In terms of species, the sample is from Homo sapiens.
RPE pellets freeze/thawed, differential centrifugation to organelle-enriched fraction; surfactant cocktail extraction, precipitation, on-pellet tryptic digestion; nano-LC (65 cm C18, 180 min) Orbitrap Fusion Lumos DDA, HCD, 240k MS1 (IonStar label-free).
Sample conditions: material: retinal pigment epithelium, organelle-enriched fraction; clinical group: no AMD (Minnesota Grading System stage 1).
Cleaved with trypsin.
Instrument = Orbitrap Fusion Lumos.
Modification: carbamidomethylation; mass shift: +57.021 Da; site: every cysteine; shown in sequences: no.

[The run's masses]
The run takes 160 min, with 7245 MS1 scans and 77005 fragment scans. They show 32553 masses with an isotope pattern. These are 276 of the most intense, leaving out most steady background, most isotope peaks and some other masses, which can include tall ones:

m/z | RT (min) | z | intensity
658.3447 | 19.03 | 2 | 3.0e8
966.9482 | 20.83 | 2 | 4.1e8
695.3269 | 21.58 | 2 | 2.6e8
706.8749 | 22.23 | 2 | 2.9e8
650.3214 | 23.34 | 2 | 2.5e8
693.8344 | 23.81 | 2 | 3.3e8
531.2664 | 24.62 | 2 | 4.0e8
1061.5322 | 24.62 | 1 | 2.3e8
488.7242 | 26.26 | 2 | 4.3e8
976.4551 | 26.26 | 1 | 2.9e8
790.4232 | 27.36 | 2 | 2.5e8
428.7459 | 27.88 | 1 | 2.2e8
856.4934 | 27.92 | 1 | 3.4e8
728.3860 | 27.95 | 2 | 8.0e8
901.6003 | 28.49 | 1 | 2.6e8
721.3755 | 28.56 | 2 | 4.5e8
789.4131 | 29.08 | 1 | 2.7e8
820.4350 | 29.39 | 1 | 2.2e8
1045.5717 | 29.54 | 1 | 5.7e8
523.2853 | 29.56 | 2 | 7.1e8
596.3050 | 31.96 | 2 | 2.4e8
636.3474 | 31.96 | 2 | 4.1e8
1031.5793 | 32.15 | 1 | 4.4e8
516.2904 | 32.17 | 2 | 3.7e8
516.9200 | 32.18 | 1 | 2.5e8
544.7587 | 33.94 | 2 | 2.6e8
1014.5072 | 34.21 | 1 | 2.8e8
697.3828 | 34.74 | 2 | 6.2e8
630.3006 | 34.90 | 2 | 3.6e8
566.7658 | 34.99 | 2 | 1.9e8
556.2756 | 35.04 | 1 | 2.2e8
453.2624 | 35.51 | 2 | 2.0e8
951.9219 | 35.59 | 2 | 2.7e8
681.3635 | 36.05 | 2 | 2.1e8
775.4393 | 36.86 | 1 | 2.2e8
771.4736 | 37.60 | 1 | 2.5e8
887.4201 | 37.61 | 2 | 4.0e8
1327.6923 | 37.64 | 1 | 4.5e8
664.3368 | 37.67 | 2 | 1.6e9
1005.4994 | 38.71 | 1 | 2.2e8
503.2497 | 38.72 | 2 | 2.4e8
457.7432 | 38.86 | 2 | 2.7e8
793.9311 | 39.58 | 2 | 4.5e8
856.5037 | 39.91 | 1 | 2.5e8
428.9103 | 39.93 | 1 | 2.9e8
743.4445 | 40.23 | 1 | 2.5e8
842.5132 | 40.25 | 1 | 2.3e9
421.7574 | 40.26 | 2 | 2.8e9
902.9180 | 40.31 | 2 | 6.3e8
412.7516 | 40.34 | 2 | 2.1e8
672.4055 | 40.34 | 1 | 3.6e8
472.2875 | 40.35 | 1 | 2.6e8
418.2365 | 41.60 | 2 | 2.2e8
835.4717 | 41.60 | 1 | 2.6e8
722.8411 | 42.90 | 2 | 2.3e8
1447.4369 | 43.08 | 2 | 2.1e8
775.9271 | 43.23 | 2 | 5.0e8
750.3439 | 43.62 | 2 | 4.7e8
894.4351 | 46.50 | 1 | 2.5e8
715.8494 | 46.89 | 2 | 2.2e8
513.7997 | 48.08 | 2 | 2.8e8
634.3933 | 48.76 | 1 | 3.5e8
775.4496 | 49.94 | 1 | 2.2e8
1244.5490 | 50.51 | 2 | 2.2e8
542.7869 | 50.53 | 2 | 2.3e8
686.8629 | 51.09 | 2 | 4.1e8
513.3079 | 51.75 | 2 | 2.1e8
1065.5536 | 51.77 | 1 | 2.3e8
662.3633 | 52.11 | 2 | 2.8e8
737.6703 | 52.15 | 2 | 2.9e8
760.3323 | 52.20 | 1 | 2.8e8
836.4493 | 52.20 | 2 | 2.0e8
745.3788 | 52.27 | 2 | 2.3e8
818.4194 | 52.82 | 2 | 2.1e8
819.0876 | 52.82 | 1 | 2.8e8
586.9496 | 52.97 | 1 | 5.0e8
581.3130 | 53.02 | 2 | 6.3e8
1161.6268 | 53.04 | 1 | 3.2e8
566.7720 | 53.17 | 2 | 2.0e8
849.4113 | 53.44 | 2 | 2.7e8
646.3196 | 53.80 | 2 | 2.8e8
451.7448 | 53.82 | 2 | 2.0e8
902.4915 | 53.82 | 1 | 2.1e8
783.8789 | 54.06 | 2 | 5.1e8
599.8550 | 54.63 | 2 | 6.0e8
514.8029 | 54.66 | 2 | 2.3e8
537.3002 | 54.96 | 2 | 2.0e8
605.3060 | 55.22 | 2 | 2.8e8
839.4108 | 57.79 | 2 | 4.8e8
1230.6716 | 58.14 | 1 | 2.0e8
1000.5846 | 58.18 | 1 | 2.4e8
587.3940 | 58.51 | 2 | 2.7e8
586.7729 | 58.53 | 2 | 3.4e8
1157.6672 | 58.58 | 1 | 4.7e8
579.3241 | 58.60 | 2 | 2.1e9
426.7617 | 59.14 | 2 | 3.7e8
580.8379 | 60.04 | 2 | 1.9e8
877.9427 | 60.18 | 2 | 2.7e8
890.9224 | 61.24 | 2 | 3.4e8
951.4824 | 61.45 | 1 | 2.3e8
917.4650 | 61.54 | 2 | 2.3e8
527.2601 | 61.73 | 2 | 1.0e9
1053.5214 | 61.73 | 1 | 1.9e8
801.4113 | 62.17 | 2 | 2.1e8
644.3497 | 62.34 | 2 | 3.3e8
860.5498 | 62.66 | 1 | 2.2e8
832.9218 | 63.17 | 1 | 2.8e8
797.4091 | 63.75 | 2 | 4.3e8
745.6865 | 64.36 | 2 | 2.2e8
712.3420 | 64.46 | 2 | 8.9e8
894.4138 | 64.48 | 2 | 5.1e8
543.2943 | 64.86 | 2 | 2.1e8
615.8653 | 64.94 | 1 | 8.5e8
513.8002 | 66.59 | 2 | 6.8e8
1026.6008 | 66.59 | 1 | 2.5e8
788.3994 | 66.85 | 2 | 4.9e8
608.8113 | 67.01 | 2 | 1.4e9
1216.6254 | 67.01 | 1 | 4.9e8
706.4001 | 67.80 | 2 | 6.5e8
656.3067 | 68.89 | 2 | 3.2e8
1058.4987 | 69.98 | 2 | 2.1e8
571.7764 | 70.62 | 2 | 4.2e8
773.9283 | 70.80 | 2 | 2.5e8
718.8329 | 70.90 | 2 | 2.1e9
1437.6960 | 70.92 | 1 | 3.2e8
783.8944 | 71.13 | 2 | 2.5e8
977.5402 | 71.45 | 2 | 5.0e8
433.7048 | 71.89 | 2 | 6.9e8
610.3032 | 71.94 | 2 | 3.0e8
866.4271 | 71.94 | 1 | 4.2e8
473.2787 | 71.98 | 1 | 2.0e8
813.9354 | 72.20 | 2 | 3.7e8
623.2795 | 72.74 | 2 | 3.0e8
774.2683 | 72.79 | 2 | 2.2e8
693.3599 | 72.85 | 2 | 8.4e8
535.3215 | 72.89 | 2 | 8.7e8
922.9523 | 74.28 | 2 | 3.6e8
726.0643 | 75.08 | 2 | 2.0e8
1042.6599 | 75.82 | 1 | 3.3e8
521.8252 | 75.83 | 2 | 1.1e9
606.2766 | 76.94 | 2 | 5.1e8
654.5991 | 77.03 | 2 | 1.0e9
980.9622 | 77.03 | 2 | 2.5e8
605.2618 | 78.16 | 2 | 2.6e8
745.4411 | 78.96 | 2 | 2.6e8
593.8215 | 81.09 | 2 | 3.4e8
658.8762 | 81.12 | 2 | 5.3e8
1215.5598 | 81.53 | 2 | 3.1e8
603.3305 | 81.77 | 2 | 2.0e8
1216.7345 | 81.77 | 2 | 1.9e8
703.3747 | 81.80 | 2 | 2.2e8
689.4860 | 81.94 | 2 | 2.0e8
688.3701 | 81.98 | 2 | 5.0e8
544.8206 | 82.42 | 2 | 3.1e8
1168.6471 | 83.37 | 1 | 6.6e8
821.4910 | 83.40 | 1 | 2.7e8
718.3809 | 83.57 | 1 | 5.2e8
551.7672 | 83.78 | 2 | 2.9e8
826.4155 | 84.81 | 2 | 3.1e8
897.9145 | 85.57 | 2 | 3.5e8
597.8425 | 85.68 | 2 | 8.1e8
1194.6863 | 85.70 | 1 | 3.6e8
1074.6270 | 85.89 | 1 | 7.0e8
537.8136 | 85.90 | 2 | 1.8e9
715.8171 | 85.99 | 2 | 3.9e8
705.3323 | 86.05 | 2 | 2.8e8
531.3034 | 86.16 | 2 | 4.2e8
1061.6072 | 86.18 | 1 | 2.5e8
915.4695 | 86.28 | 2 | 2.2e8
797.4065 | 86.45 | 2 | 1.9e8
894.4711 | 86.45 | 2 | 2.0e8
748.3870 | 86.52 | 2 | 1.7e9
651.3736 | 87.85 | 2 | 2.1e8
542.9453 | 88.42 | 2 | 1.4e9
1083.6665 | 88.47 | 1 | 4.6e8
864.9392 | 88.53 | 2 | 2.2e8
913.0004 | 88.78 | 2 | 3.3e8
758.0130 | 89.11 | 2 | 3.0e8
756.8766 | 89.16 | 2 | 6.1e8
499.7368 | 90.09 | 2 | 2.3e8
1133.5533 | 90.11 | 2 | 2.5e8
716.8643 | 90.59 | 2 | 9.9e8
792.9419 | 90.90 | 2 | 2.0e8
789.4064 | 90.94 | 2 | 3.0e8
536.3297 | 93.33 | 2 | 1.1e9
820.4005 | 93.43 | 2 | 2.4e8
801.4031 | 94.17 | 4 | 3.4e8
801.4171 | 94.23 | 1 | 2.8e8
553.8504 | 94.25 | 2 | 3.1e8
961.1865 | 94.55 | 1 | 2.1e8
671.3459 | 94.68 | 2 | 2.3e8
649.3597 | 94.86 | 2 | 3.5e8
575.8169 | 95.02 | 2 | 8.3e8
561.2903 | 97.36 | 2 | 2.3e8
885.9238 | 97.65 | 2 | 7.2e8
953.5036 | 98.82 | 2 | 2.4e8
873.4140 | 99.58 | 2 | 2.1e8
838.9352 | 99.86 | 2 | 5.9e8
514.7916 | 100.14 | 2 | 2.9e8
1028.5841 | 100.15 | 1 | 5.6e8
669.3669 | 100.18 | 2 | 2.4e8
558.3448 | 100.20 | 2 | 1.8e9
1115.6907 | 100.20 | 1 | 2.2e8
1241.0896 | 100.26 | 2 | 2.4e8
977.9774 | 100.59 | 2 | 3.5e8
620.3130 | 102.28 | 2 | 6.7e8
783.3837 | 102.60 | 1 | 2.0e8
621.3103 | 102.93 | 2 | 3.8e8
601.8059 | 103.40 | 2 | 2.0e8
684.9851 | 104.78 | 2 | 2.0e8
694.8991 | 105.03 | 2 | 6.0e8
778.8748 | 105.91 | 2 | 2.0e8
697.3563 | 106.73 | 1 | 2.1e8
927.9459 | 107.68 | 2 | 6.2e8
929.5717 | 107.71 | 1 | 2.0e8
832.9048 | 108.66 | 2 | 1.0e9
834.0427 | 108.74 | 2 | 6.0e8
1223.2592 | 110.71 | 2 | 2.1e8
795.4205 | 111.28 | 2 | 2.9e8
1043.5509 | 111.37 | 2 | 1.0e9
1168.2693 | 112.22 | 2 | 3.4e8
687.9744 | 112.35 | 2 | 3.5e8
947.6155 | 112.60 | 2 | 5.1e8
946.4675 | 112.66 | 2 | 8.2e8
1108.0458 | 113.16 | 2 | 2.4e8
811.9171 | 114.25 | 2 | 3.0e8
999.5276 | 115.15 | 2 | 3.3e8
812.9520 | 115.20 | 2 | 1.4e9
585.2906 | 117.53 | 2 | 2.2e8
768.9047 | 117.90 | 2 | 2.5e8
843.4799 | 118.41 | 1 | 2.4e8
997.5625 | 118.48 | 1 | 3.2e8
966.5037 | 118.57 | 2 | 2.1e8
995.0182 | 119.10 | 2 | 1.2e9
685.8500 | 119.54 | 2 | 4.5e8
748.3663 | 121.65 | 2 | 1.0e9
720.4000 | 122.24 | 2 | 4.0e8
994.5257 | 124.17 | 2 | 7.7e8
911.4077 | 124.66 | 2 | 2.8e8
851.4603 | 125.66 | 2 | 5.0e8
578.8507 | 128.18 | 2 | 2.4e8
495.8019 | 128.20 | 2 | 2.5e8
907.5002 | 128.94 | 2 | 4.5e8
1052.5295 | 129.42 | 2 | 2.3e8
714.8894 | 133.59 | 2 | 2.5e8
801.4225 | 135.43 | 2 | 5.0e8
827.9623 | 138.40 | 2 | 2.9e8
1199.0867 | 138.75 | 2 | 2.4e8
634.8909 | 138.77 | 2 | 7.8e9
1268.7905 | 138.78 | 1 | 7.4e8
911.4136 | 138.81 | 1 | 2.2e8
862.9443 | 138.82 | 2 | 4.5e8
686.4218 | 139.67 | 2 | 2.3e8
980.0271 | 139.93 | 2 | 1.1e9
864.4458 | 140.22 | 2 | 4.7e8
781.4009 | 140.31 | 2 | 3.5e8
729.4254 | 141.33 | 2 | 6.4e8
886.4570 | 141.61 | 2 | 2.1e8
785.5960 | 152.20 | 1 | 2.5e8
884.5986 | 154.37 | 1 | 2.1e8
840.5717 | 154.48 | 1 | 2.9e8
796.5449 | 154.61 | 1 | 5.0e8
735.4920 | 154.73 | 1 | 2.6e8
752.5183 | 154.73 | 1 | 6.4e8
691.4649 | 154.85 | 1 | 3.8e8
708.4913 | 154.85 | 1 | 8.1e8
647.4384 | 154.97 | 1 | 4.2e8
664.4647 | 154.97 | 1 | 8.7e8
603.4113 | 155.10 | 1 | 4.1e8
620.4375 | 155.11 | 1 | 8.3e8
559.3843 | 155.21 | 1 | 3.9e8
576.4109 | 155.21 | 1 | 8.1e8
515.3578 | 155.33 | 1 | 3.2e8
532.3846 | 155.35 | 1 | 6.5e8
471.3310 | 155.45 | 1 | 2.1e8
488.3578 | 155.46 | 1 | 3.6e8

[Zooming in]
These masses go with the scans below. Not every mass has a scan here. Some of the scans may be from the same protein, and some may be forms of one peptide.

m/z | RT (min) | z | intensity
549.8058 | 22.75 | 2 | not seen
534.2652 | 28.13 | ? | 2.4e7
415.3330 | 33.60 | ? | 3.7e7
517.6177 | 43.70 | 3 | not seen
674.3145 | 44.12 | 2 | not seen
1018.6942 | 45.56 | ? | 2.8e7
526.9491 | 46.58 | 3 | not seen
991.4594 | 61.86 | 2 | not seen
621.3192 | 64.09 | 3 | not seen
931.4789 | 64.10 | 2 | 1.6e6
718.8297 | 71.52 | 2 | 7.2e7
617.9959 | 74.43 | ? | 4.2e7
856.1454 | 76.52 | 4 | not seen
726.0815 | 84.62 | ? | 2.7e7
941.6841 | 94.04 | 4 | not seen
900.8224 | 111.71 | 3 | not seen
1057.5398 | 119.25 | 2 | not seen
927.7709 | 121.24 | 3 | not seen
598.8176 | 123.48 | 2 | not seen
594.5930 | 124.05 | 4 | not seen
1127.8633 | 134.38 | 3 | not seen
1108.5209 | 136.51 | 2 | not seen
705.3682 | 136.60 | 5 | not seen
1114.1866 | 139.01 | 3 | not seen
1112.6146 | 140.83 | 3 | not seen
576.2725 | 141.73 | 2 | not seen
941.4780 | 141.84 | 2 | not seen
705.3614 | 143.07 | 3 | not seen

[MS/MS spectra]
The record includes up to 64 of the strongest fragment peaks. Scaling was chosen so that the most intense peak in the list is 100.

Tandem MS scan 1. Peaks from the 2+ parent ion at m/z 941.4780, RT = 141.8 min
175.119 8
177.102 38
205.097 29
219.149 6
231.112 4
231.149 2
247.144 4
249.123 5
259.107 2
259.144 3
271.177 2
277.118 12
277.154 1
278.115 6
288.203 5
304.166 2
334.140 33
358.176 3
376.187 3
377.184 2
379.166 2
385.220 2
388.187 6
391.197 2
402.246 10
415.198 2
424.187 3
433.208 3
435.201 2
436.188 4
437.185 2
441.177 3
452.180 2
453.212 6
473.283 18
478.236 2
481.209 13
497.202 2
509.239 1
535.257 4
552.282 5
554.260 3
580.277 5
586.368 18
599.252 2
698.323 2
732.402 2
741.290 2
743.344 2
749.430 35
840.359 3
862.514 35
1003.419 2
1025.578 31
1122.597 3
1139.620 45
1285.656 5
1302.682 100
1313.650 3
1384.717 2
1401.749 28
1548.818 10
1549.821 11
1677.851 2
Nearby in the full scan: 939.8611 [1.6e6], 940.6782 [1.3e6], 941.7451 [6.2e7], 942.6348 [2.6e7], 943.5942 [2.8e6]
Matched peaks: 175.119 [y1]; 177.102 [a2]; 205.097 [b2]; 219.149 [FV-CO internal]; 247.144 [FV internal]; 249.123 [FE-CO internal]; 259.107 [FE-H2O internal]; 271.177 [y2-NH3]; 277.118 [FE internal]; 277.154 [YL internal]; 278.115 [YN internal]; 288.203 [y2]; 334.140 [b3]; 358.176 [EFV-H2O internal]; 376.187 [EFV internal]; 377.184 [VYN internal]; 385.220 [y3-NH3]; 391.197 [NYL internal]; 402.246 [y3]; 424.187 [FEF internal]; 441.177 [YNY internal]; 453.212 [a4]; 473.283 [y4]; 481.209 [b4]; 552.282 [a5]; 554.260 [YNYL internal]; 580.277 [b5]; 586.368 [y5]; 732.402 [y6-NH3]; 743.344 [b6]; 749.430 [y6]; 840.359 [b7-NH3]; 862.514 [y7]; 1003.419 [b8-NH3]; 1025.578 [y8]; 1122.597 [y9-NH3]; 1139.620 [y9]; 1285.656 [y10-NH3]; 1302.682 [y10]; 1384.717 [y11-NH3]; 1401.749 [y11]; 1548.818 [y12]; 1549.821 [y12 iso1]; 1677.851 [y13]
Candidate: GFEFVYNYLYLANLR [99%]

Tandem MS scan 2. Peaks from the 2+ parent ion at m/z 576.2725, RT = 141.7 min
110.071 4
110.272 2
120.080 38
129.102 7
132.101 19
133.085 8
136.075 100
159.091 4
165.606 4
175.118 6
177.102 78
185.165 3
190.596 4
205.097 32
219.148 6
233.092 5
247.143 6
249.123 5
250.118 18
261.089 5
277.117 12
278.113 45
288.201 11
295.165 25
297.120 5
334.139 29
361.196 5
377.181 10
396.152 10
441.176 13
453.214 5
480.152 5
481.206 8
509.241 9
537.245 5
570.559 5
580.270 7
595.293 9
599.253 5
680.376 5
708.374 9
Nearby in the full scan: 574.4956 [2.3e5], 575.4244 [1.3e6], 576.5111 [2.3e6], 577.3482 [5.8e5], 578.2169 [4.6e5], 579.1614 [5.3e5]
Against scan 1, this peptide measures about 730.41 Da lighter. Shared peaks include that scan's b2, b3, b4 and b5. Moved by the same mass: that scan's y7 to 132.101 (y1 here), y8 to 295.165 (y2 here).
Matched peaks: 120.080 [immonium F]; 132.101 [y1]; 136.075 [immonium Y]; 177.102 [a2]; 205.097 [b2]; 219.148 [FV-CO internal]; 247.143 [FV internal]; 249.123 [FE-CO internal]; 250.118 [YN-CO internal]; 277.117 [FE internal]; 278.113 [YN internal]; 295.165 [y2]; 334.139 [b3]; 377.181 [VYN internal]; 441.176 [YNY internal]; 453.214 [a4]; 481.206 [b4]; 580.270 [b5]
Candidate: GFEFVYNYL [99%]

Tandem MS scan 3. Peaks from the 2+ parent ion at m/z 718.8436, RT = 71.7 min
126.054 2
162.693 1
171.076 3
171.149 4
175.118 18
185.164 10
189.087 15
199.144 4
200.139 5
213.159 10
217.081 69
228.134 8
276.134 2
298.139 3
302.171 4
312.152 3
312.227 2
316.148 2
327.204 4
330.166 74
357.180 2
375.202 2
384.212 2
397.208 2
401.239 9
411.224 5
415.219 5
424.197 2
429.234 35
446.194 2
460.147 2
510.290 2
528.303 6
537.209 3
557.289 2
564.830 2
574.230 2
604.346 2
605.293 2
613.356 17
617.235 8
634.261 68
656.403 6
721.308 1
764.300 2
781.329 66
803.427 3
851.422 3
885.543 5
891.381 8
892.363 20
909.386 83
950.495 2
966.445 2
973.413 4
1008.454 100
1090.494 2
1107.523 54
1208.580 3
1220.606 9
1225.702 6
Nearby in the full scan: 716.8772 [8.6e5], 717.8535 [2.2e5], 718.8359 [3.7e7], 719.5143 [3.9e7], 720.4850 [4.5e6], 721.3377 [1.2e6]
Matched peaks: 171.149 [VV-CO internal]; 175.118 [y1]; 185.164 [IV-CO internal]; 189.087 [a2]; 199.144 [VV internal]; 200.139 [VQ-CO internal]; 213.159 [IV internal]; 217.081 [b2]; 228.134 [VQ internal]; 276.134 [QF internal]; 302.171 [a3]; 312.152 [b3-H2O]; 312.227 [IVV internal]; 327.204 [VVQ internal]; 330.166 [b3]; 375.202 [VQF internal]; 401.239 [a4]; 411.224 [b4-H2O]; 429.234 [b4]; 446.194 [y7-H2O^2]; 460.147 [PCSD internal]; 510.290 [b5-H2O]; 528.303 [b5]; 537.209 [y4]; 617.235 [y5-NH3]; 634.261 [y5]; 764.300 [y6-NH3]; 781.329 [y6]; 803.427 [b7]; 891.381 [y7-H2O]; 892.363 [y7-NH3]; 909.386 [y7]; 1008.454 [y8]; 1090.494 [y9-NH3]; 1107.523 [y9]; 1220.606 [y10]
Candidate: SEIVVQFPCSDR [99%]

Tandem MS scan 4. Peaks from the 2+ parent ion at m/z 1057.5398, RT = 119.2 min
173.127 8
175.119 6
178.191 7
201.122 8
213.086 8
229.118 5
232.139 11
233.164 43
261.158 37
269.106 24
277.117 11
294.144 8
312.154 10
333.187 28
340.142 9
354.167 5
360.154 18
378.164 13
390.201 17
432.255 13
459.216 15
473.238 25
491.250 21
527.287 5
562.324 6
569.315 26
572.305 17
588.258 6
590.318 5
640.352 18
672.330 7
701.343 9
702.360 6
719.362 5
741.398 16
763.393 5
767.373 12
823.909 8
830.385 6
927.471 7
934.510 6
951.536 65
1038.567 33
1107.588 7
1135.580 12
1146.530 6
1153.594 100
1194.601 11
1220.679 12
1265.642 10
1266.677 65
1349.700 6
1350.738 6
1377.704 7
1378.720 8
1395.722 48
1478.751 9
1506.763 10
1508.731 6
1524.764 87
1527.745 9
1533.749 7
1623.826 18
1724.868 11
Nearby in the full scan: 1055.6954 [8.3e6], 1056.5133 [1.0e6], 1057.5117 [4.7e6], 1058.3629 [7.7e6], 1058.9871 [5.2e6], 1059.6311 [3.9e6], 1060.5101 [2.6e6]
Matched peaks: 173.127 [TV-CO internal]; 175.119 [y1]; 201.122 [TV internal]; 229.118 [VE internal]; 232.139 [y2]; 233.164 [a2]; 261.158 [b2]; 277.117 [FE internal]; 333.187 [y3]; 360.154 [FET-H2O internal]; 378.164 [FET internal]; 390.201 [b3]; 432.255 [y4]; 473.238 [b4-H2O]; 491.250 [b4]; 562.324 [a5]; 569.315 [y5]; 572.305 [b5-H2O]; 590.318 [b5]; 640.352 [y6]; 701.343 [b6-H2O]; 719.362 [b6]; 741.398 [y7]; 830.385 [b7-H2O]; 927.471 [y17^2]; 934.510 [y9-NH3]; 951.536 [y9]; 1038.567 [y10]; 1135.580 [y11-H2O]; 1153.594 [y11]; 1266.677 [y12]; 1377.704 [y13-H2O]; 1395.722 [y13]; 1506.763 [y14-H2O]; 1524.764 [y14]; 1527.745 [b14-H2O]; 1623.826 [y15]; 1724.868 [y16]
Candidate: LFETVEELS(+27.99)SPLTAHVTGR [90%]

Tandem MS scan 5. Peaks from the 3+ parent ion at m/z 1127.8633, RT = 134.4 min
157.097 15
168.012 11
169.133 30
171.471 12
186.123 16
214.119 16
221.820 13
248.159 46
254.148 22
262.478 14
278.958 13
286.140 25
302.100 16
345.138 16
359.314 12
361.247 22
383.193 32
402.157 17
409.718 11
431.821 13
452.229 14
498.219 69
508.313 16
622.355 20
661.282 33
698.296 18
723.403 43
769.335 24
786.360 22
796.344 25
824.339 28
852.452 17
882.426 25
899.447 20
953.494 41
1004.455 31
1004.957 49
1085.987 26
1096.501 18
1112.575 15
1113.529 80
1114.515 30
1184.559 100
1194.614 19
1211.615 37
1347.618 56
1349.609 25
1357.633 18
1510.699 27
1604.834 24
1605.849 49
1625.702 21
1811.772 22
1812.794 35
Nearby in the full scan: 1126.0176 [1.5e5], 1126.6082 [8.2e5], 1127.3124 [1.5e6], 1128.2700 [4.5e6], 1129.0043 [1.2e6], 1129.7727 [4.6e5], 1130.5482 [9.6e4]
Matched peaks: 157.097 [b2]; 186.123 [VN-CO internal]; 214.119 [VN internal]; 248.159 [y2]; 254.148 [PVG internal]; 286.140 [b3]; 302.100 [GED internal]; 345.138 [ETN internal]; 361.247 [y3]; 383.193 [PVGE internal]; 498.219 [PVGED internal]; 508.313 [y4]; 622.355 [y5]; 661.282 [PVGEDY internal]; 698.296 [b7-NH3]; 723.403 [y6]; 769.335 [b8-NH3]; 786.360 [b8]; 852.452 [y7]; 882.426 [b9-NH3]; 899.447 [b9]; 953.494 [y8]; 1004.455 [y17^2]; 1004.957 [y17^2 iso1]; 1085.987 [y18^2]; 1096.501 [y9-NH3]; 1112.575 [b11]; 1113.529 [y9]; 1184.559 [y10]; 1194.614 [b12-NH3]; 1211.615 [b12]; 1347.618 [y11]; 1510.699 [y12]; 1625.702 [y13]; 1811.772 [y15]
Candidate: GVEVTDNALVNVYPVGEDYYACTETNFITK [99%]

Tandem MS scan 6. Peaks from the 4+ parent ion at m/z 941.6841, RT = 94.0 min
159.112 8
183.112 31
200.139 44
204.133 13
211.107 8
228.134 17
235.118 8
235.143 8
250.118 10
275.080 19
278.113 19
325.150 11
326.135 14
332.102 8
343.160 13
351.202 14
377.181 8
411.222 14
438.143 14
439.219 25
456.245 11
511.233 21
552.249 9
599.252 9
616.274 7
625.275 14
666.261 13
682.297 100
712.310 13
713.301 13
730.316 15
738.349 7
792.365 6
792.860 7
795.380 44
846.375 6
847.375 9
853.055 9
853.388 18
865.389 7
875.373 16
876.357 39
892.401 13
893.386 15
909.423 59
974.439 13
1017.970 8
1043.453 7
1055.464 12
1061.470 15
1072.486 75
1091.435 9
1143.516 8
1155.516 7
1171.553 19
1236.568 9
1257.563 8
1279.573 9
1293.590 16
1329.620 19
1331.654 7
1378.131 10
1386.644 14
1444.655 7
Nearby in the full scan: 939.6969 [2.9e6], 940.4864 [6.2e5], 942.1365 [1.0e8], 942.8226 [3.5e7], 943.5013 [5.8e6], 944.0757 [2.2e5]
Matched peaks: 200.139 [a2]; 204.133 [y2]; 211.107 [b2-NH3]; 228.134 [b2]; 235.118 [HP internal]; 250.118 [NY-CO internal]; 275.080 [CN internal]; 278.113 [NY internal]; 325.150 [b3-H2O]; 326.135 [b3-NH3]; 332.102 [GNC internal]; 343.160 [b3]; 351.202 [y3]; 377.181 [NYV internal]; 438.143 [CNY internal]; 439.219 [b4-NH3]; 456.245 [b4]; 511.233 [y4]; 599.252 [b5-NH3]; 616.274 [b5]; 625.275 [y5]; 682.297 [y6]; 712.310 [b6-H2O]; 730.316 [b6]; 795.380 [y7]; 865.389 [a7]; 875.373 [b7-H2O]; 876.357 [b7-NH3]; 892.401 [y8-NH3]; 893.386 [b7]; 909.423 [y8]; 974.439 [b8-H2O]; 1017.970 [y18^2]; 1055.464 [y9-NH3]; 1061.470 [b9-H2O]; 1072.486 [y9]; 1171.553 [y10]; 1236.568 [y23^2]; 1293.590 [y24^2]; 1329.620 [y12]; 1378.131 [y26-NH3^2]; 1386.644 [y26^2]; 1444.655 [y13]
Candidate: QVDLCNYVSVNGATAHPHIENDGTVYNIGNCFGK [99%]

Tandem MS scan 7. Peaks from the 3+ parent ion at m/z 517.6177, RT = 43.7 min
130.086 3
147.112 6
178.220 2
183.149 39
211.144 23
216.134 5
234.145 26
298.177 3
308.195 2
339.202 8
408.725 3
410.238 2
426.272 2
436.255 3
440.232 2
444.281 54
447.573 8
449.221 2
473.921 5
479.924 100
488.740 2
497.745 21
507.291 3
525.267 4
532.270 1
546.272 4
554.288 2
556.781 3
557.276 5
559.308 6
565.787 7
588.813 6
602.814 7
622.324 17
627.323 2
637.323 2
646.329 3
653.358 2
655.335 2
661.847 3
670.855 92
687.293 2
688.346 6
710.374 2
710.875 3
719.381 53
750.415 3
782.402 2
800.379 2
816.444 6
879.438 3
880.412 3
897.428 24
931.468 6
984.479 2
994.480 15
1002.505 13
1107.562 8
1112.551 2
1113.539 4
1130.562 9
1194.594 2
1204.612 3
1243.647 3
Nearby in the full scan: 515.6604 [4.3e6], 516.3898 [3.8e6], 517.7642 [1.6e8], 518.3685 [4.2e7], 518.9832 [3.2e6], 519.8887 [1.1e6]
Matched peaks: 130.086 [y1-NH3]; 147.112 [y1]; 183.149 [a2]; 211.144 [b2]; 216.134 [y2-H2O]; 234.145 [y2]; 298.177 [PIS internal]; 308.195 [b3]; 339.202 [PLQ internal]; 408.725 [y7^2]; 410.238 [PLQA internal]; 426.272 [y4-H2O]; 436.255 [PPLQ internal]; 444.281 [y4]; 447.573 [y12^3]; 479.924 [y13^3]; 507.291 [PPLQA internal]; 525.267 [PLQAD internal]; 554.288 [b10^2]; 556.781 [y10-H2O^2]; 557.276 [y10-NH3^2]; 559.308 [y5]; 565.787 [y10^2]; 602.814 [b11^2]; 622.324 [y11^2]; 653.358 [PLQADK internal]; 661.847 [y12-H2O^2]; 670.855 [y12^2]; 688.346 [y6]; 710.374 [y13-H2O^2]; 710.875 [y13-NH3^2]; 719.381 [y13^2]; 816.444 [y7]; 931.468 [y8]; 1002.505 [y9]; 1107.562 [b10]; 1112.551 [y10-H2O]; 1113.539 [y10-NH3]; 1130.562 [y10]; 1204.612 [b11]; 1243.647 [y11]
Candidate: IPPLQADKEDPISK [99%]

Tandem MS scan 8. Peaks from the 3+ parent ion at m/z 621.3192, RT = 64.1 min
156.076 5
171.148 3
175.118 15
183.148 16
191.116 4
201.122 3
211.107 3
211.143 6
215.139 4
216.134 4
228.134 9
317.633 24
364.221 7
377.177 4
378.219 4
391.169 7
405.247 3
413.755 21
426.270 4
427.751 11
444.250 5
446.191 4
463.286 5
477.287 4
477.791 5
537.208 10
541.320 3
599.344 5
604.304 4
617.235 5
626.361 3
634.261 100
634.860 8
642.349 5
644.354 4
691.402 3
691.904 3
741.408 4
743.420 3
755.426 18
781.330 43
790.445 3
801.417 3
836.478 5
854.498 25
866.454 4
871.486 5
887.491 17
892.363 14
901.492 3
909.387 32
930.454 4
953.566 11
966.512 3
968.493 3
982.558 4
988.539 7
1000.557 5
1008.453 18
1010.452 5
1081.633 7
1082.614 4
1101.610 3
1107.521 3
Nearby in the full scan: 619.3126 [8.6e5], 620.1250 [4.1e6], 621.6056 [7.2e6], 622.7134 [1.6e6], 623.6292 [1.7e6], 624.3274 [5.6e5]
Against scan 3, the neutral mass is about 425.26 Da heavier. The peaks in common include that scan's y1, y4, y5, y6, y7, y8 and y9. Shifted by that mass: scan 3's b2 to 642.349 (b6 here), b3 to 755.426 (b7 here), b4 to 854.498 (b8 here), b5 to 953.566 (b9 here).
Matched peaks: 175.118 [y1]; 183.148 [a2]; 201.122 [IS internal]; 211.143 [b2]; 216.134 [SK internal]; 228.134 [VQ internal]; 317.633 [y5^2]; 377.177 [y3]; 378.219 [b7^2]; 391.169 [y6^2]; 426.270 [b4]; 427.751 [b8^2]; 446.191 [y7-H2O^2]; 477.287 [b9^2]; 537.208 [y4]; 541.320 [b10^2]; 617.235 [y5-NH3]; 634.261 [y5]; 642.349 [b6]; 755.426 [b7]; 781.330 [y6]; 836.478 [b8-H2O]; 854.498 [b8]; 892.363 [y7-NH3]; 909.387 [y7]; 953.566 [b9]; 1008.453 [y8]; 1081.633 [b10]; 1107.521 [y9]
Candidate: PISKSEIVVQFPCSDR [99%]

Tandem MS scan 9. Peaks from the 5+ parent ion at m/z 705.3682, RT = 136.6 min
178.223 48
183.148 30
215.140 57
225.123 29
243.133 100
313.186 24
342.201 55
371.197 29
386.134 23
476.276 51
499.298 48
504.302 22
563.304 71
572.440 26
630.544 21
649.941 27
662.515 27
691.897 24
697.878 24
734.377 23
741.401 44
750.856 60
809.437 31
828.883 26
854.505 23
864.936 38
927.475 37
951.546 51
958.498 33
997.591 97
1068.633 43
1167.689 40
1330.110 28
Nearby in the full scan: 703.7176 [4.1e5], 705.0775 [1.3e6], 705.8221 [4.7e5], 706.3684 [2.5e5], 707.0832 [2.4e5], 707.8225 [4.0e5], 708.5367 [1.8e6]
Matched peaks: 215.140 [a2]; 225.123 [b2-H2O]; 243.133 [b2]; 371.197 [b3]; 476.276 [y9^2]; 563.304 [y11^2]; 741.401 [y7]; 951.546 [y9]
Candidate: (+42.01)-SIQVEHPAGGYKKLFETVEELSSPLTAHVTGR [60%] or another sequence or form [40%]

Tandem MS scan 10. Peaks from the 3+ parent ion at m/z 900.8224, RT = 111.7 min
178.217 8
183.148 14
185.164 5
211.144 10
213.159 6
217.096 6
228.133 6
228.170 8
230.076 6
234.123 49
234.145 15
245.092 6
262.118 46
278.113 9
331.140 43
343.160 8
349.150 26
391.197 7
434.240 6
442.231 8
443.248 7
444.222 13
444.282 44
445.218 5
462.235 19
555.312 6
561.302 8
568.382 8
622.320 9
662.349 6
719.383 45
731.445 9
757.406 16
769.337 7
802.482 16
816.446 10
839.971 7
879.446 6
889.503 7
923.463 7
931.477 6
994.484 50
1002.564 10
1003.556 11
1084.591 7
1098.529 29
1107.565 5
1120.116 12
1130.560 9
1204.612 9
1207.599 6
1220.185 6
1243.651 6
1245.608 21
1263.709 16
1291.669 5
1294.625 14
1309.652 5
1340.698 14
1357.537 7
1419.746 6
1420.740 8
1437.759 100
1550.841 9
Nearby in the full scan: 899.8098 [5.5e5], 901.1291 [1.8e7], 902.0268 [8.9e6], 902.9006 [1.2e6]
Compared with scan 7, the neutral mass is about 1149.61 Da heavier. Shared peaks include scan 7's y2, y4, y7, y8, y10, y11 and y13^2.
Matched peaks: 183.148 [IP-CO internal]; 211.144 [IP internal]; 228.133 [NI internal]; 228.170 [VK internal]; 234.123 [a2]; 234.145 [y2]; 245.092 [b2-NH3]; 262.118 [b2]; 278.113 [YN internal]; 331.140 [b3-H2O]; 349.150 [b3]; 391.197 [YNI internal]; 434.240 [a4]; 444.222 [b4-H2O]; 444.282 [y4]; 462.235 [b4]; 622.320 [PPLQAD internal]; 662.349 [y12-NH3^2]; 719.383 [y13^2]; 816.446 [y7]; 839.971 [y15^2]; 889.503 [y16^2]; 923.463 [b8]; 931.477 [y8]; 1084.591 [y19^2]; 1120.116 [y20^2]; 1130.560 [y10]; 1220.185 [y22^2]; 1243.651 [y11]; 1263.709 [b11]; 1340.698 [y12]; 1419.746 [y13-H2O]; 1420.740 [y13-NH3]; 1437.759 [y13]; 1550.841 [y14]
Candidate: NFSIAYNIVKIPPLQADKEDPISK [99%]
Apparently also in the isolation window: LVDNIFPEDPEDGLVK (2+), giving 213.159 [b2]; 442.231 [b4]; 555.312 [b5]; 757.406 [y7]; 1098.529 [y10]

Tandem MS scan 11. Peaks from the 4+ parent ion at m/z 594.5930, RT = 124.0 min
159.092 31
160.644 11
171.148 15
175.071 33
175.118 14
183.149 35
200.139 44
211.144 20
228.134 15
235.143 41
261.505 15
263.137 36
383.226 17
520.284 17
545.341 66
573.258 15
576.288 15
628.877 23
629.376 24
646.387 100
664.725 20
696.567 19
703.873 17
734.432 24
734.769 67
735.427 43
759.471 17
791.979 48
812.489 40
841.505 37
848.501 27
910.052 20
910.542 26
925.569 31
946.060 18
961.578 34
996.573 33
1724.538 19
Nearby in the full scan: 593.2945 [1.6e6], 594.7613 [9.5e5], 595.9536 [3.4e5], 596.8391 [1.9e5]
Matched peaks: 159.092 [immonium W]; 175.071 [b2]; 175.118 [y1]; 383.226 [PLTA internal]; 520.284 [PLTAH internal]; 545.341 [y5]; 646.387 [y6]; 759.471 [y7]; 791.979 [y14^2]; 841.505 [y15^2]
Candidate: SSPLTAHVTGRIPLWLTGSLLR [90%]

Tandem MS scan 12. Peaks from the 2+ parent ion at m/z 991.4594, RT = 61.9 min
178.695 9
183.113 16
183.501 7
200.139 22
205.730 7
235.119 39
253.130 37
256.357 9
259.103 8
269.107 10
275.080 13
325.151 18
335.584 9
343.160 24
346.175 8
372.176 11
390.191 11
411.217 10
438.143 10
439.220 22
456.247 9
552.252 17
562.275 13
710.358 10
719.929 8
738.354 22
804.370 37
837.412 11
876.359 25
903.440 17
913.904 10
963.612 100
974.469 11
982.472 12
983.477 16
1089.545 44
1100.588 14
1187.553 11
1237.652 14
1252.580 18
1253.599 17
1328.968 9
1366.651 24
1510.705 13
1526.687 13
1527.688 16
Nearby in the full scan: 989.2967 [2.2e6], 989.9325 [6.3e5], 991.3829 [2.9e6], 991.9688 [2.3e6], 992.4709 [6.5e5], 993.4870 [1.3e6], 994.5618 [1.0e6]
Matched peaks: 200.139 [a2]; 235.119 [y2-H2O]; 253.130 [y2]; 275.080 [CN internal]; 325.151 [b3-H2O]; 343.160 [b3]; 372.176 [y3-H2O]; 390.191 [y3]; 438.143 [CNY internal]; 439.220 [b4-NH3]; 456.247 [b4]; 562.275 [y5]; 804.370 [y8]; 876.359 [b7-NH3]; 903.440 [y9]; 982.472 [parent-H2O^2]; 1089.545 [y11]; 1366.651 [y13]; 1526.687 [y14]; 1527.688 [y14 iso1]
Candidate: QVDLCNYVSVNGATAHPH [99%]

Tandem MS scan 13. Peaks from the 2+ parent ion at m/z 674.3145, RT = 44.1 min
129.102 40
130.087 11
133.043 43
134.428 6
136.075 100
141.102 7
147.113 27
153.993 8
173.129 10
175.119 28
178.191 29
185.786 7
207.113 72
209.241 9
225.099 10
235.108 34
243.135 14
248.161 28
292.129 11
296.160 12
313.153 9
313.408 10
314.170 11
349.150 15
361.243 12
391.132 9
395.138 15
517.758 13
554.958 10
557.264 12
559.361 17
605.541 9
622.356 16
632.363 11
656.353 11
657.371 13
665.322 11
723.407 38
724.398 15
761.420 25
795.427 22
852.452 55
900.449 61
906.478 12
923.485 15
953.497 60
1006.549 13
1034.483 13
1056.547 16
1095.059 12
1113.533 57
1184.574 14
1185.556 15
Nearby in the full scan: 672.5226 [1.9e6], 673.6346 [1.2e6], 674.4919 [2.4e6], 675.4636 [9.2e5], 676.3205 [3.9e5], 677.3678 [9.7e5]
Compared with scan 5, this peptide measures about 2033.95 Da lighter. Recurring here: that scan's y2, y3, y5, y6, y7, y8, y9 and y10.
Matched peaks: 129.102 [y1-H2O]; 130.087 [y1-NH3]; 133.043 [immonium C(cam)]; 136.075 [immonium Y]; 147.113 [y1]; 207.113 [a2]; 235.108 [b2]; 248.161 [y2]; 361.243 [y3]; 391.132 [CTE internal]; 395.138 [b3]; 557.264 [y9^2]; 622.356 [y5]; 665.322 [parent-H2O^2]; 723.407 [y6]; 852.452 [y7]; 953.497 [y8]; 1113.533 [y9]; 1184.574 [y10]
Candidate: YACTETNFITK [99%]

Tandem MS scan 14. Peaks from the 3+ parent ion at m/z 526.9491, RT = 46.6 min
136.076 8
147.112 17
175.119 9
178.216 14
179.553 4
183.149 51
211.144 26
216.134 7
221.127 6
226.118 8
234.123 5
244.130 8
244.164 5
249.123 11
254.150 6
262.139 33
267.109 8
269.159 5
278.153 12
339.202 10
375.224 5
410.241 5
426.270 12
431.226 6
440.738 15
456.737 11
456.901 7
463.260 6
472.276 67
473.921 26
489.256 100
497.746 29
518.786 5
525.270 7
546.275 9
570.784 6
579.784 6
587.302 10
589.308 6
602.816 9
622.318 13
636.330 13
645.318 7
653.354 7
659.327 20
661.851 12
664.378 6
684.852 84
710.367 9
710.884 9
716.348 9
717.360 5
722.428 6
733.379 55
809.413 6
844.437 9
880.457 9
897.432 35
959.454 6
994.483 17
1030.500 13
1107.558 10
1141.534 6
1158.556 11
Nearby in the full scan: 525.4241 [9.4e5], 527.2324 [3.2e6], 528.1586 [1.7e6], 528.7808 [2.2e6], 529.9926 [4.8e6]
Relative to scan 7, the neutral mass is about 27.99 Da heavier. Recurring here: scan 7's b2, b10, b11^2 and y1. Moved by the same mass: scan 7's y2 to 262.139, y4 to 472.276, y5 to 587.302, y6 to 716.348, y7 to 844.437.
Matched peaks: 147.112 [y1]; 183.149 [a2]; 211.144 [b2]; 244.130 [y2-H2O]; 262.139 [y2]; 339.202 [PLQ internal]; 375.224 [y3]; 410.241 [PLQA internal]; 456.901 [y12^3]; 472.276 [y4]; 489.256 [y13^3]; 570.784 [y10-H2O^2]; 579.784 [y10^2]; 587.302 [y5]; 602.816 [b11^2]; 622.318 [PPLQAD internal]; 636.330 [y11^2]; 684.852 [y12^2]; 716.348 [y6]; 733.379 [y13^2]; 844.437 [y7]; 959.454 [y8]; 1030.500 [y9]; 1107.558 [b10]; 1141.534 [y10-NH3]; 1158.556 [y10]
Candidate: IPPLQADKEDPIS(+27.99)K [90%]

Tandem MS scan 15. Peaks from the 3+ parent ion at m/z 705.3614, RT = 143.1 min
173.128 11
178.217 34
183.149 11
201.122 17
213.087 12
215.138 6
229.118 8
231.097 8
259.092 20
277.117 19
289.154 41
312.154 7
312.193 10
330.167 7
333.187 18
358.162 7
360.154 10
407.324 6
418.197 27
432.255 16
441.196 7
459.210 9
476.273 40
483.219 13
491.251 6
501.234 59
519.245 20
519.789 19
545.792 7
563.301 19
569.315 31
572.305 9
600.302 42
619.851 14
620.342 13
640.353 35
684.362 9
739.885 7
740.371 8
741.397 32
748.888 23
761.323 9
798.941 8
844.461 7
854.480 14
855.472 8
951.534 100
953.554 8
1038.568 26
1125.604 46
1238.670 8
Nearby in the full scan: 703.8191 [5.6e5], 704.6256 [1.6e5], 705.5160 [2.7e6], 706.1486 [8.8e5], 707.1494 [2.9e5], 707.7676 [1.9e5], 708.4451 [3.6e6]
Same neutral mass as scan 4, in a different charge state, but 24 min later. A modification may sit on another residue here, which would move the fragments between the two sites. Recurring here: that scan's y3, y4, y5, y6, y7, y9 and y10.
Matched peaks: 173.128 [TV-CO internal]; 201.122 [TV internal]; 213.087 [ET-H2O internal]; 215.138 [LT internal]; 229.118 [VE internal]; 231.097 [ET internal]; 259.092 [EE internal]; 277.117 [FE internal]; 289.154 [b2]; 312.154 [ETV-H2O internal]; 312.193 [PLT internal]; 330.167 [ETV internal]; 333.187 [y3]; 358.162 [VEE internal]; 418.197 [b3]; 432.255 [y4]; 459.210 [ETVE internal]; 476.273 [y9^2]; 491.251 [a4]; 501.234 [b4-H2O]; 519.245 [b4]; 519.789 [y10^2]; 563.301 [y11^2]; 569.315 [y5]; 600.302 [b5-H2O]; 619.851 [y12^2]; 640.353 [y6]; 684.362 [y13^2]; 739.885 [y14-H2O^2]; 740.371 [y14-NH3^2]; 741.397 [y7]; 748.888 [y14^2]; 854.480 [y8]; 951.534 [y9]; 1038.568 [y10]; 1125.604 [y11]; 1238.670 [y12]
Candidate: (+27.99)-LFETVEELSSPLTAHVTGR [90%]

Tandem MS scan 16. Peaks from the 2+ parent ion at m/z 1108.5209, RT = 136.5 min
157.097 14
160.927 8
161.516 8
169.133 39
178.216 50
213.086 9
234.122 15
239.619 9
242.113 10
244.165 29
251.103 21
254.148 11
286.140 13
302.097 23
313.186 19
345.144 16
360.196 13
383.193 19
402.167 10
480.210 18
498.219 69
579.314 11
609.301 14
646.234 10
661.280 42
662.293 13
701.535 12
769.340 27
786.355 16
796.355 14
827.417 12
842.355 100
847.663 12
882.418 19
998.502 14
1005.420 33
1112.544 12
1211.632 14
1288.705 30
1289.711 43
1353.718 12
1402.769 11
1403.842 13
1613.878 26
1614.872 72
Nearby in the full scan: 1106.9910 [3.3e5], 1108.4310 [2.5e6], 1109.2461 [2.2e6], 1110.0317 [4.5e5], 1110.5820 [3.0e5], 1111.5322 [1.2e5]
Compared with scan 5, this peptide measures about 1165.54 Da lighter. Shared peaks include scan 5's b2, b3, b8 and b12. Moved by the same mass: scan 5's y15 to 646.234 (y5 here).
Matched peaks: 157.097 [b2]; 254.148 [PVG internal]; 286.140 [b3]; 302.097 [GED internal]; 313.186 [VNV internal]; 345.144 [y2]; 383.193 [PVGE internal]; 498.219 [PVGED internal]; 646.234 [y5]; 661.280 [PVGEDY internal]; 769.340 [b8-NH3]; 786.355 [b8]; 842.355 [y7]; 882.418 [b9-NH3]; 998.502 [b10]; 1005.420 [y8]; 1112.544 [b11]; 1211.632 [b12]
Candidate: GVEVTDNALVNVYPVGEDYY [90%]

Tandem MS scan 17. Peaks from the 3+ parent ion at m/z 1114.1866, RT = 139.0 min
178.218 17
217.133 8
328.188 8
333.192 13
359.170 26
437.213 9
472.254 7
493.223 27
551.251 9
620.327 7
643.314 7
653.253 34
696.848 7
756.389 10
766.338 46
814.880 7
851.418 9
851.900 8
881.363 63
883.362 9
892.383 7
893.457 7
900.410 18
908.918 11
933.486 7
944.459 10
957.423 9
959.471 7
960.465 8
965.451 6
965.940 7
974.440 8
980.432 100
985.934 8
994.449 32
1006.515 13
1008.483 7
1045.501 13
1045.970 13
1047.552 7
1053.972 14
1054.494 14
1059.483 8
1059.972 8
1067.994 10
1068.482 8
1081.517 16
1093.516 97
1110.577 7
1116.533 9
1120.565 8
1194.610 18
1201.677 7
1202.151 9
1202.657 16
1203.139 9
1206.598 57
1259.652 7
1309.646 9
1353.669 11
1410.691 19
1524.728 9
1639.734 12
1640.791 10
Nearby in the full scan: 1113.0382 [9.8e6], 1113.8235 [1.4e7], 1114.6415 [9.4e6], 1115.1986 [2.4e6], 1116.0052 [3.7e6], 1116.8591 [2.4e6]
Matched peaks: 328.188 [IVD internal]; 333.192 [y2]; 359.170 [PFN internal]; 472.254 [PFNL internal]; 493.223 [y3]; 643.314 [b6-NH3]; 653.253 [y4]; 766.338 [y5]; 881.363 [y6]; 900.410 [b15-NH3^2]; 908.918 [b15^2]; 944.459 [b8]; 957.423 [b16-NH3^2]; 965.940 [b16^2]; 980.432 [y7]; 985.934 [b17-NH3^2]; 994.449 [b17^2]; 1067.994 [b18^2]; 1081.517 [b9]; 1093.516 [y8]; 1194.610 [b10]; 1206.598 [y9]; 1353.669 [y10]; 1410.691 [y11]; 1524.728 [y12]
Candidate: TSPFNLFHHINTYEDNGFLIVDLCCWK [99%]

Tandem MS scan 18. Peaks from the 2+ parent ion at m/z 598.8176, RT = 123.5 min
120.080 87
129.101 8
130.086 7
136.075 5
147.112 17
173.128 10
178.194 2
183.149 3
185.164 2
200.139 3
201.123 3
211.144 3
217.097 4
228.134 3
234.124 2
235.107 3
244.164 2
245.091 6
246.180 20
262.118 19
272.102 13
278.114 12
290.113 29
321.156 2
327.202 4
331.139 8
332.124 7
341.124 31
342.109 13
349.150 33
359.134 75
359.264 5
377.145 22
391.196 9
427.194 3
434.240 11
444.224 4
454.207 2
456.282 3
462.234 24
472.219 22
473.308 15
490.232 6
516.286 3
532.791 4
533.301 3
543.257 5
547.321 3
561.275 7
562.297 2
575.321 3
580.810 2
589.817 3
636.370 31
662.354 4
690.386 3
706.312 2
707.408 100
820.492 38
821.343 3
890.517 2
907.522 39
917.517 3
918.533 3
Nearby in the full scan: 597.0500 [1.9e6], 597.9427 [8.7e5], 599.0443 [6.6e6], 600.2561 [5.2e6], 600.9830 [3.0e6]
Matched peaks: 120.080 [immonium F]; 129.101 [y1-H2O]; 130.086 [y1-NH3]; 136.075 [immonium Y]; 147.112 [y1]; 173.128 [SI-CO internal]; 200.139 [NI-CO internal]; 201.123 [SI internal]; 217.097 [FS-H2O internal]; 228.134 [NI internal]; 235.107 [FS internal]; 246.180 [y2]; 262.118 [a2]; 272.102 [b2-H2O]; 278.114 [YN internal]; 290.113 [b2]; 327.202 [NIV internal]; 349.150 [a3]; 359.134 [b3-H2O]; 359.264 [y3]; 377.145 [b3]; 391.196 [YNI internal]; 456.282 [y4-NH3]; 462.234 [a4]; 472.219 [b4-H2O]; 473.308 [y4]; 490.232 [b4]; 543.257 [b5-H2O]; 589.817 [parent-H2O^2]; 636.370 [y5]; 690.386 [y6-NH3]; 706.312 [b6-H2O]; 707.408 [y6]; 820.492 [y7]; 821.343 [b7-NH3]; 907.522 [y8]
Candidate: (+27.99)-NFSIAYNIVK [85%] or another sequence or form [15%]

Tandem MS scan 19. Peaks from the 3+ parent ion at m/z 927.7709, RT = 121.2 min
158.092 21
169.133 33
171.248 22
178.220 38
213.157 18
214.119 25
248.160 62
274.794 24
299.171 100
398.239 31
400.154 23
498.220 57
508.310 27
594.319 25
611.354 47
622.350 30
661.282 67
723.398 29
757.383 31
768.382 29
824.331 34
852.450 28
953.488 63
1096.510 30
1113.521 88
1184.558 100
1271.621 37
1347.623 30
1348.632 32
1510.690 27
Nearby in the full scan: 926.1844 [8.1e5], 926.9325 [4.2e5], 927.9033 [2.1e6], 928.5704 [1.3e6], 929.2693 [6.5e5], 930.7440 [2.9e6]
Compared with scan 5, this peptide measures about 600.28 Da lighter. Shared peaks include scan 5's y5, y6, y7, y8, y9, y10, y11 and y12. Moved by the same mass: scan 5's b9 to 299.171 (b3 here).
Matched peaks: 158.092 [a2]; 213.157 [LV internal]; 214.119 [VN internal]; 248.160 [y2]; 299.171 [b3]; 398.239 [b4]; 498.220 [PVGED internal]; 508.310 [y4]; 594.319 [b6-NH3]; 611.354 [b6]; 622.350 [y5]; 661.282 [PVGEDY internal]; 723.398 [y6]; 757.383 [b7-NH3]; 852.450 [y7]; 953.488 [y8]; 1096.510 [y9-NH3]; 1113.521 [y9]; 1184.558 [y10]; 1271.621 [b12]; 1347.623 [y11]; 1348.632 [y11 iso1]; 1510.690 [y12]
Candidate: NALVNVYPVGEDYYACTETNFITK [99%]

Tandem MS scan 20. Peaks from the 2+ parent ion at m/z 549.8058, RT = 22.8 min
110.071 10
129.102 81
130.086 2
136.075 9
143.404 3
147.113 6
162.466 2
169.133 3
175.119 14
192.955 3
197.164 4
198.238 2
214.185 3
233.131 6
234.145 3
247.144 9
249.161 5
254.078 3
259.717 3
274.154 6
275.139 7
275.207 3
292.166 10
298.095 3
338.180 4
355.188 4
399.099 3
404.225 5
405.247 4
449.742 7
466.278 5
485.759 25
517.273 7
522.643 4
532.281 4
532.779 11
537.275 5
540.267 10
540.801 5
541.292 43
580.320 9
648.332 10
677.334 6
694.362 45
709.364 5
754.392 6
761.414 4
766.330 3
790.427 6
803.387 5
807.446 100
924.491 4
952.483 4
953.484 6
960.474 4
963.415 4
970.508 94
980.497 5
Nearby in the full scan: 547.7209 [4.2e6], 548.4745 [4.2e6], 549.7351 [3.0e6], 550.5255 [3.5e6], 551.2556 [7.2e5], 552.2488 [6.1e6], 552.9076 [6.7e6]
Matched peaks: 136.075 [immonium Y]; 175.119 [y1]; 274.154 [b2-H2O]; 275.139 [b2-NH3]; 292.166 [b2]; 338.180 [y2]; 404.225 [y6^2]; 405.247 [b3]; 466.278 [y3]; 485.759 [y7^2]; 540.801 [parent-H2O^2]; 541.292 [parent-NH3^2]; 580.320 [y4]; 677.334 [y5-NH3]; 694.362 [y5]; 790.427 [y6-NH3]; 807.446 [y6]; 924.491 [b7]; 953.484 [y7-NH3]; 970.508 [y7]
Candidate: KYLNNKYR [99%]

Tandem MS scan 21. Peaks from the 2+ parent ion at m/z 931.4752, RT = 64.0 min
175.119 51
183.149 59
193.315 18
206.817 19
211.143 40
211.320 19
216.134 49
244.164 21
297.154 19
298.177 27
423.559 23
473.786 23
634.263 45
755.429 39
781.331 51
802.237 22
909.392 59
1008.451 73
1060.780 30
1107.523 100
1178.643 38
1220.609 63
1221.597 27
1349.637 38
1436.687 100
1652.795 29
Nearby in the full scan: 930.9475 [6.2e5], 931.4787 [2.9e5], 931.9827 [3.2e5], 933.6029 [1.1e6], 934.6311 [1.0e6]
The same neutral mass as scan 8, at another charge and at about the same time. Recurring here: that scan's b2, b7, y1, y5, y6, y7, y8 and y9.
Matched peaks: 175.119 [y1]; 183.149 [a2]; 211.143 [b2]; 216.134 [SK internal]; 298.177 [b3]; 634.263 [y5]; 755.429 [b7]; 781.331 [y6]; 909.392 [y7]; 1008.451 [y8]; 1107.523 [y9]; 1220.609 [y10]; 1349.637 [y11]; 1436.687 [y12]
Candidate: PISKSEIVVQFPCSDR [99%]

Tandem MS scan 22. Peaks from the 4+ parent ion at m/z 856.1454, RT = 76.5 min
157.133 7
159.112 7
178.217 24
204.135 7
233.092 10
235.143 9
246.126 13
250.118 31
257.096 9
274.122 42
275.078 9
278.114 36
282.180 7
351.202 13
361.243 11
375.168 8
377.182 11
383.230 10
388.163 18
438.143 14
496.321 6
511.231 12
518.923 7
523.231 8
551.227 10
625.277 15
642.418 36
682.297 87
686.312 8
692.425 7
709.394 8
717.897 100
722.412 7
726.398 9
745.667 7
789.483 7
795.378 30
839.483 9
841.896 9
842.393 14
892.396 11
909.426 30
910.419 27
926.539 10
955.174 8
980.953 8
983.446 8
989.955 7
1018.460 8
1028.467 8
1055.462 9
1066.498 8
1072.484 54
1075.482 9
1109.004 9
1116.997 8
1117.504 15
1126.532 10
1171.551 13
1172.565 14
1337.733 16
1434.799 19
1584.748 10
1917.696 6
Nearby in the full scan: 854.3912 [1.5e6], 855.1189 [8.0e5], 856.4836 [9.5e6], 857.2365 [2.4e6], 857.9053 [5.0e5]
Compared with scan 6, this peptide measures about 342.15 Da lighter. Recurring here: that scan's y3, y4, y5, y6, y7, y8, y9 and y10. Moved by the same mass: scan 6's b5 to 274.122 (b2 here), b6 to 388.163 (b3 here), b7 to 551.227 (b4 here).
Matched peaks: 204.135 [y2]; 246.126 [a2]; 250.118 [NY-CO internal]; 274.122 [b2]; 275.078 [CN internal]; 278.114 [NY internal]; 351.202 [y3]; 377.182 [NYV internal]; 388.163 [b3]; 438.143 [CNY internal]; 511.231 [y4]; 523.231 [a4]; 551.227 [b4]; 625.277 [y5]; 682.297 [y6]; 795.378 [y7]; 892.396 [y8-NH3]; 909.426 [y8]; 980.953 [b18-NH3^2]; 1055.462 [y9-NH3]; 1066.498 [b20-H2O^2]; 1072.484 [y9]; 1075.482 [b20^2]; 1116.997 [b21-H2O^2]; 1117.504 [b21-NH3^2]; 1171.551 [y10]
Candidate: LCNYVSVNGATAHPHIENDGTVYNIGNCFGK [90%]

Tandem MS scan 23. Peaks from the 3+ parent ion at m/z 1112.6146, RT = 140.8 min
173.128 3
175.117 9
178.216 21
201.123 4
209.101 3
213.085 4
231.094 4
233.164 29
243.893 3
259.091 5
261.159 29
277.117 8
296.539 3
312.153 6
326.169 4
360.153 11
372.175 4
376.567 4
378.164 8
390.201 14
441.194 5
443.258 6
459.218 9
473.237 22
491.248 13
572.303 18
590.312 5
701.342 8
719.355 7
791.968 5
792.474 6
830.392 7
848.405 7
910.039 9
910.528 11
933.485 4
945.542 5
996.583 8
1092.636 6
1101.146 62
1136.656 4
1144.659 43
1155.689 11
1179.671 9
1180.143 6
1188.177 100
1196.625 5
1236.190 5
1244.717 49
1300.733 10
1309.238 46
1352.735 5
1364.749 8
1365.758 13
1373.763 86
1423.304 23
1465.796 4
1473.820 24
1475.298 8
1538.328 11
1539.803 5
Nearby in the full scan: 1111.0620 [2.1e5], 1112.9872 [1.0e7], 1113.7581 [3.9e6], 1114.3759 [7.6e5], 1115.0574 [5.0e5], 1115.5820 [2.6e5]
Relative to scan 4, the neutral mass is about 1221.76 Da heavier. Recurring here: that scan's b2, b3, b4, b5, b6 and y1. Moved by the same mass, divided by the ion's charge: scan 4's y17^2 to 1538.328 (y28^2 here).
Matched peaks: 173.128 [TV-CO internal]; 175.117 [y1]; 201.123 [TV internal]; 209.101 [AH internal]; 213.085 [ET-H2O internal]; 231.094 [ET internal]; 233.164 [a2]; 259.091 [EE internal]; 261.159 [b2]; 277.117 [FE internal]; 360.153 [FET-H2O internal]; 372.175 [EEL internal]; 378.164 [FET internal]; 390.201 [b3]; 473.237 [b4-H2O]; 491.248 [b4]; 572.303 [b5-H2O]; 590.312 [b5]; 701.342 [b6-H2O]; 719.355 [b6]; 791.968 [y14^2]; 792.474 [y14^2 iso1]; 830.392 [b7-H2O]; 848.405 [b7]; 910.039 [y16^2]; 945.542 [y8]; 1092.636 [y20-NH3^2]; 1101.146 [y20^2]; 1144.659 [y21^2]; 1155.689 [y10]; 1179.671 [y22-NH3^2]; 1188.177 [y22^2]; 1236.190 [y23-NH3^2]; 1244.717 [y23^2]; 1300.733 [y24-NH3^2]; 1309.238 [y24^2]; 1364.749 [y25-H2O^2]; 1373.763 [y25^2]; 1423.304 [y26^2]; 1473.820 [y27^2]; 1538.328 [y28^2]
Candidate: LFETVEELSSPLTAHVTGRIPLWLTGSLLR [90%]

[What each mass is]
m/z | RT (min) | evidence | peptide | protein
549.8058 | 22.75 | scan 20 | KYLNNKYR | RPE65
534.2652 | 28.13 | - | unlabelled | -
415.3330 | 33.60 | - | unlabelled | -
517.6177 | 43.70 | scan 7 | IPPLQADKEDPISK | RPE65
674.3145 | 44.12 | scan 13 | YACTETNFITK | RPE65
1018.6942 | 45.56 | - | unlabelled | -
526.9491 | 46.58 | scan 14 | IPPLQADKEDPIS(+27.99)K | RPE65
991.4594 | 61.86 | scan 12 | QVDLCNYVSVNGATAHPH | RPE65
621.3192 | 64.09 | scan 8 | PISKSEIVVQFPCSDR | RPE65
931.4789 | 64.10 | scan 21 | PISKSEIVVQFPCSDR | RPE65
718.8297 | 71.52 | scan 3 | SEIVVQFPCSDR | RPE65
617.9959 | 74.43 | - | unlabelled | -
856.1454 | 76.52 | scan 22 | LCNYVSVNGATAHPHIENDGTVYNIGNCFGK | RPE65
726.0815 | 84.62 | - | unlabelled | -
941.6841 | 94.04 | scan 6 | QVDLCNYVSVNGATAHPHIENDGTVYNIGNCFGK | RPE65
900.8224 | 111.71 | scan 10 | NFSIAYNIVKIPPLQADKEDPISK | RPE65
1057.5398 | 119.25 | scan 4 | LFETVEELS(+27.99)SPLTAHVTGR | RPE65
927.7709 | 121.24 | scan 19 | NALVNVYPVGEDYYACTETNFITK | RPE65
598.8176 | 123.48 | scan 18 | (+27.99)-NFSIAYNIVK | RPE65
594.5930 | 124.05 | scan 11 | SSPLTAHVTGRIPLWLTGSLLR | RPE65
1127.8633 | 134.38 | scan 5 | GVEVTDNALVNVYPVGEDYYACTETNFITK | RPE65
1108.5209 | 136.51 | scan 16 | GVEVTDNALVNVYPVGEDYY | RPE65
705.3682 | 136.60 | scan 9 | (+42.01)-SIQVEHPAGGYKKLFETVEELSSPLTAHVTGR (uncertain) | RPE65, if the peptide is right
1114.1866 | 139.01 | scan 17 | TSPFNLFHHINTYEDNGFLIVDLCCWK | RPE65
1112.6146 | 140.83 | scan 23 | LFETVEELSSPLTAHVTGRIPLWLTGSLLR | RPE65
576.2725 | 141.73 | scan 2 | GFEFVYNYL | RPE65
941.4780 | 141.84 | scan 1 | GFEFVYNYLYLANLR | RPE65
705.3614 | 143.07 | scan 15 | (+27.99)-LFETVEELSSPLTAHVTGR | RPE65

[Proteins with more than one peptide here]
- Scans 1, 2, 3, 4, 5, 6, 7, 8, 10, 11, 12, 13, 14, 15, 16, 17, 18, 19, 20, 21, 22 and 23: 19 peptides of Retinoid isomerohydrolase (RPE65, Q16518). These scans cover residues 15-44, 125-154, 165-234 and 298-347 of its 533 residues. Scan 9 may belong here too.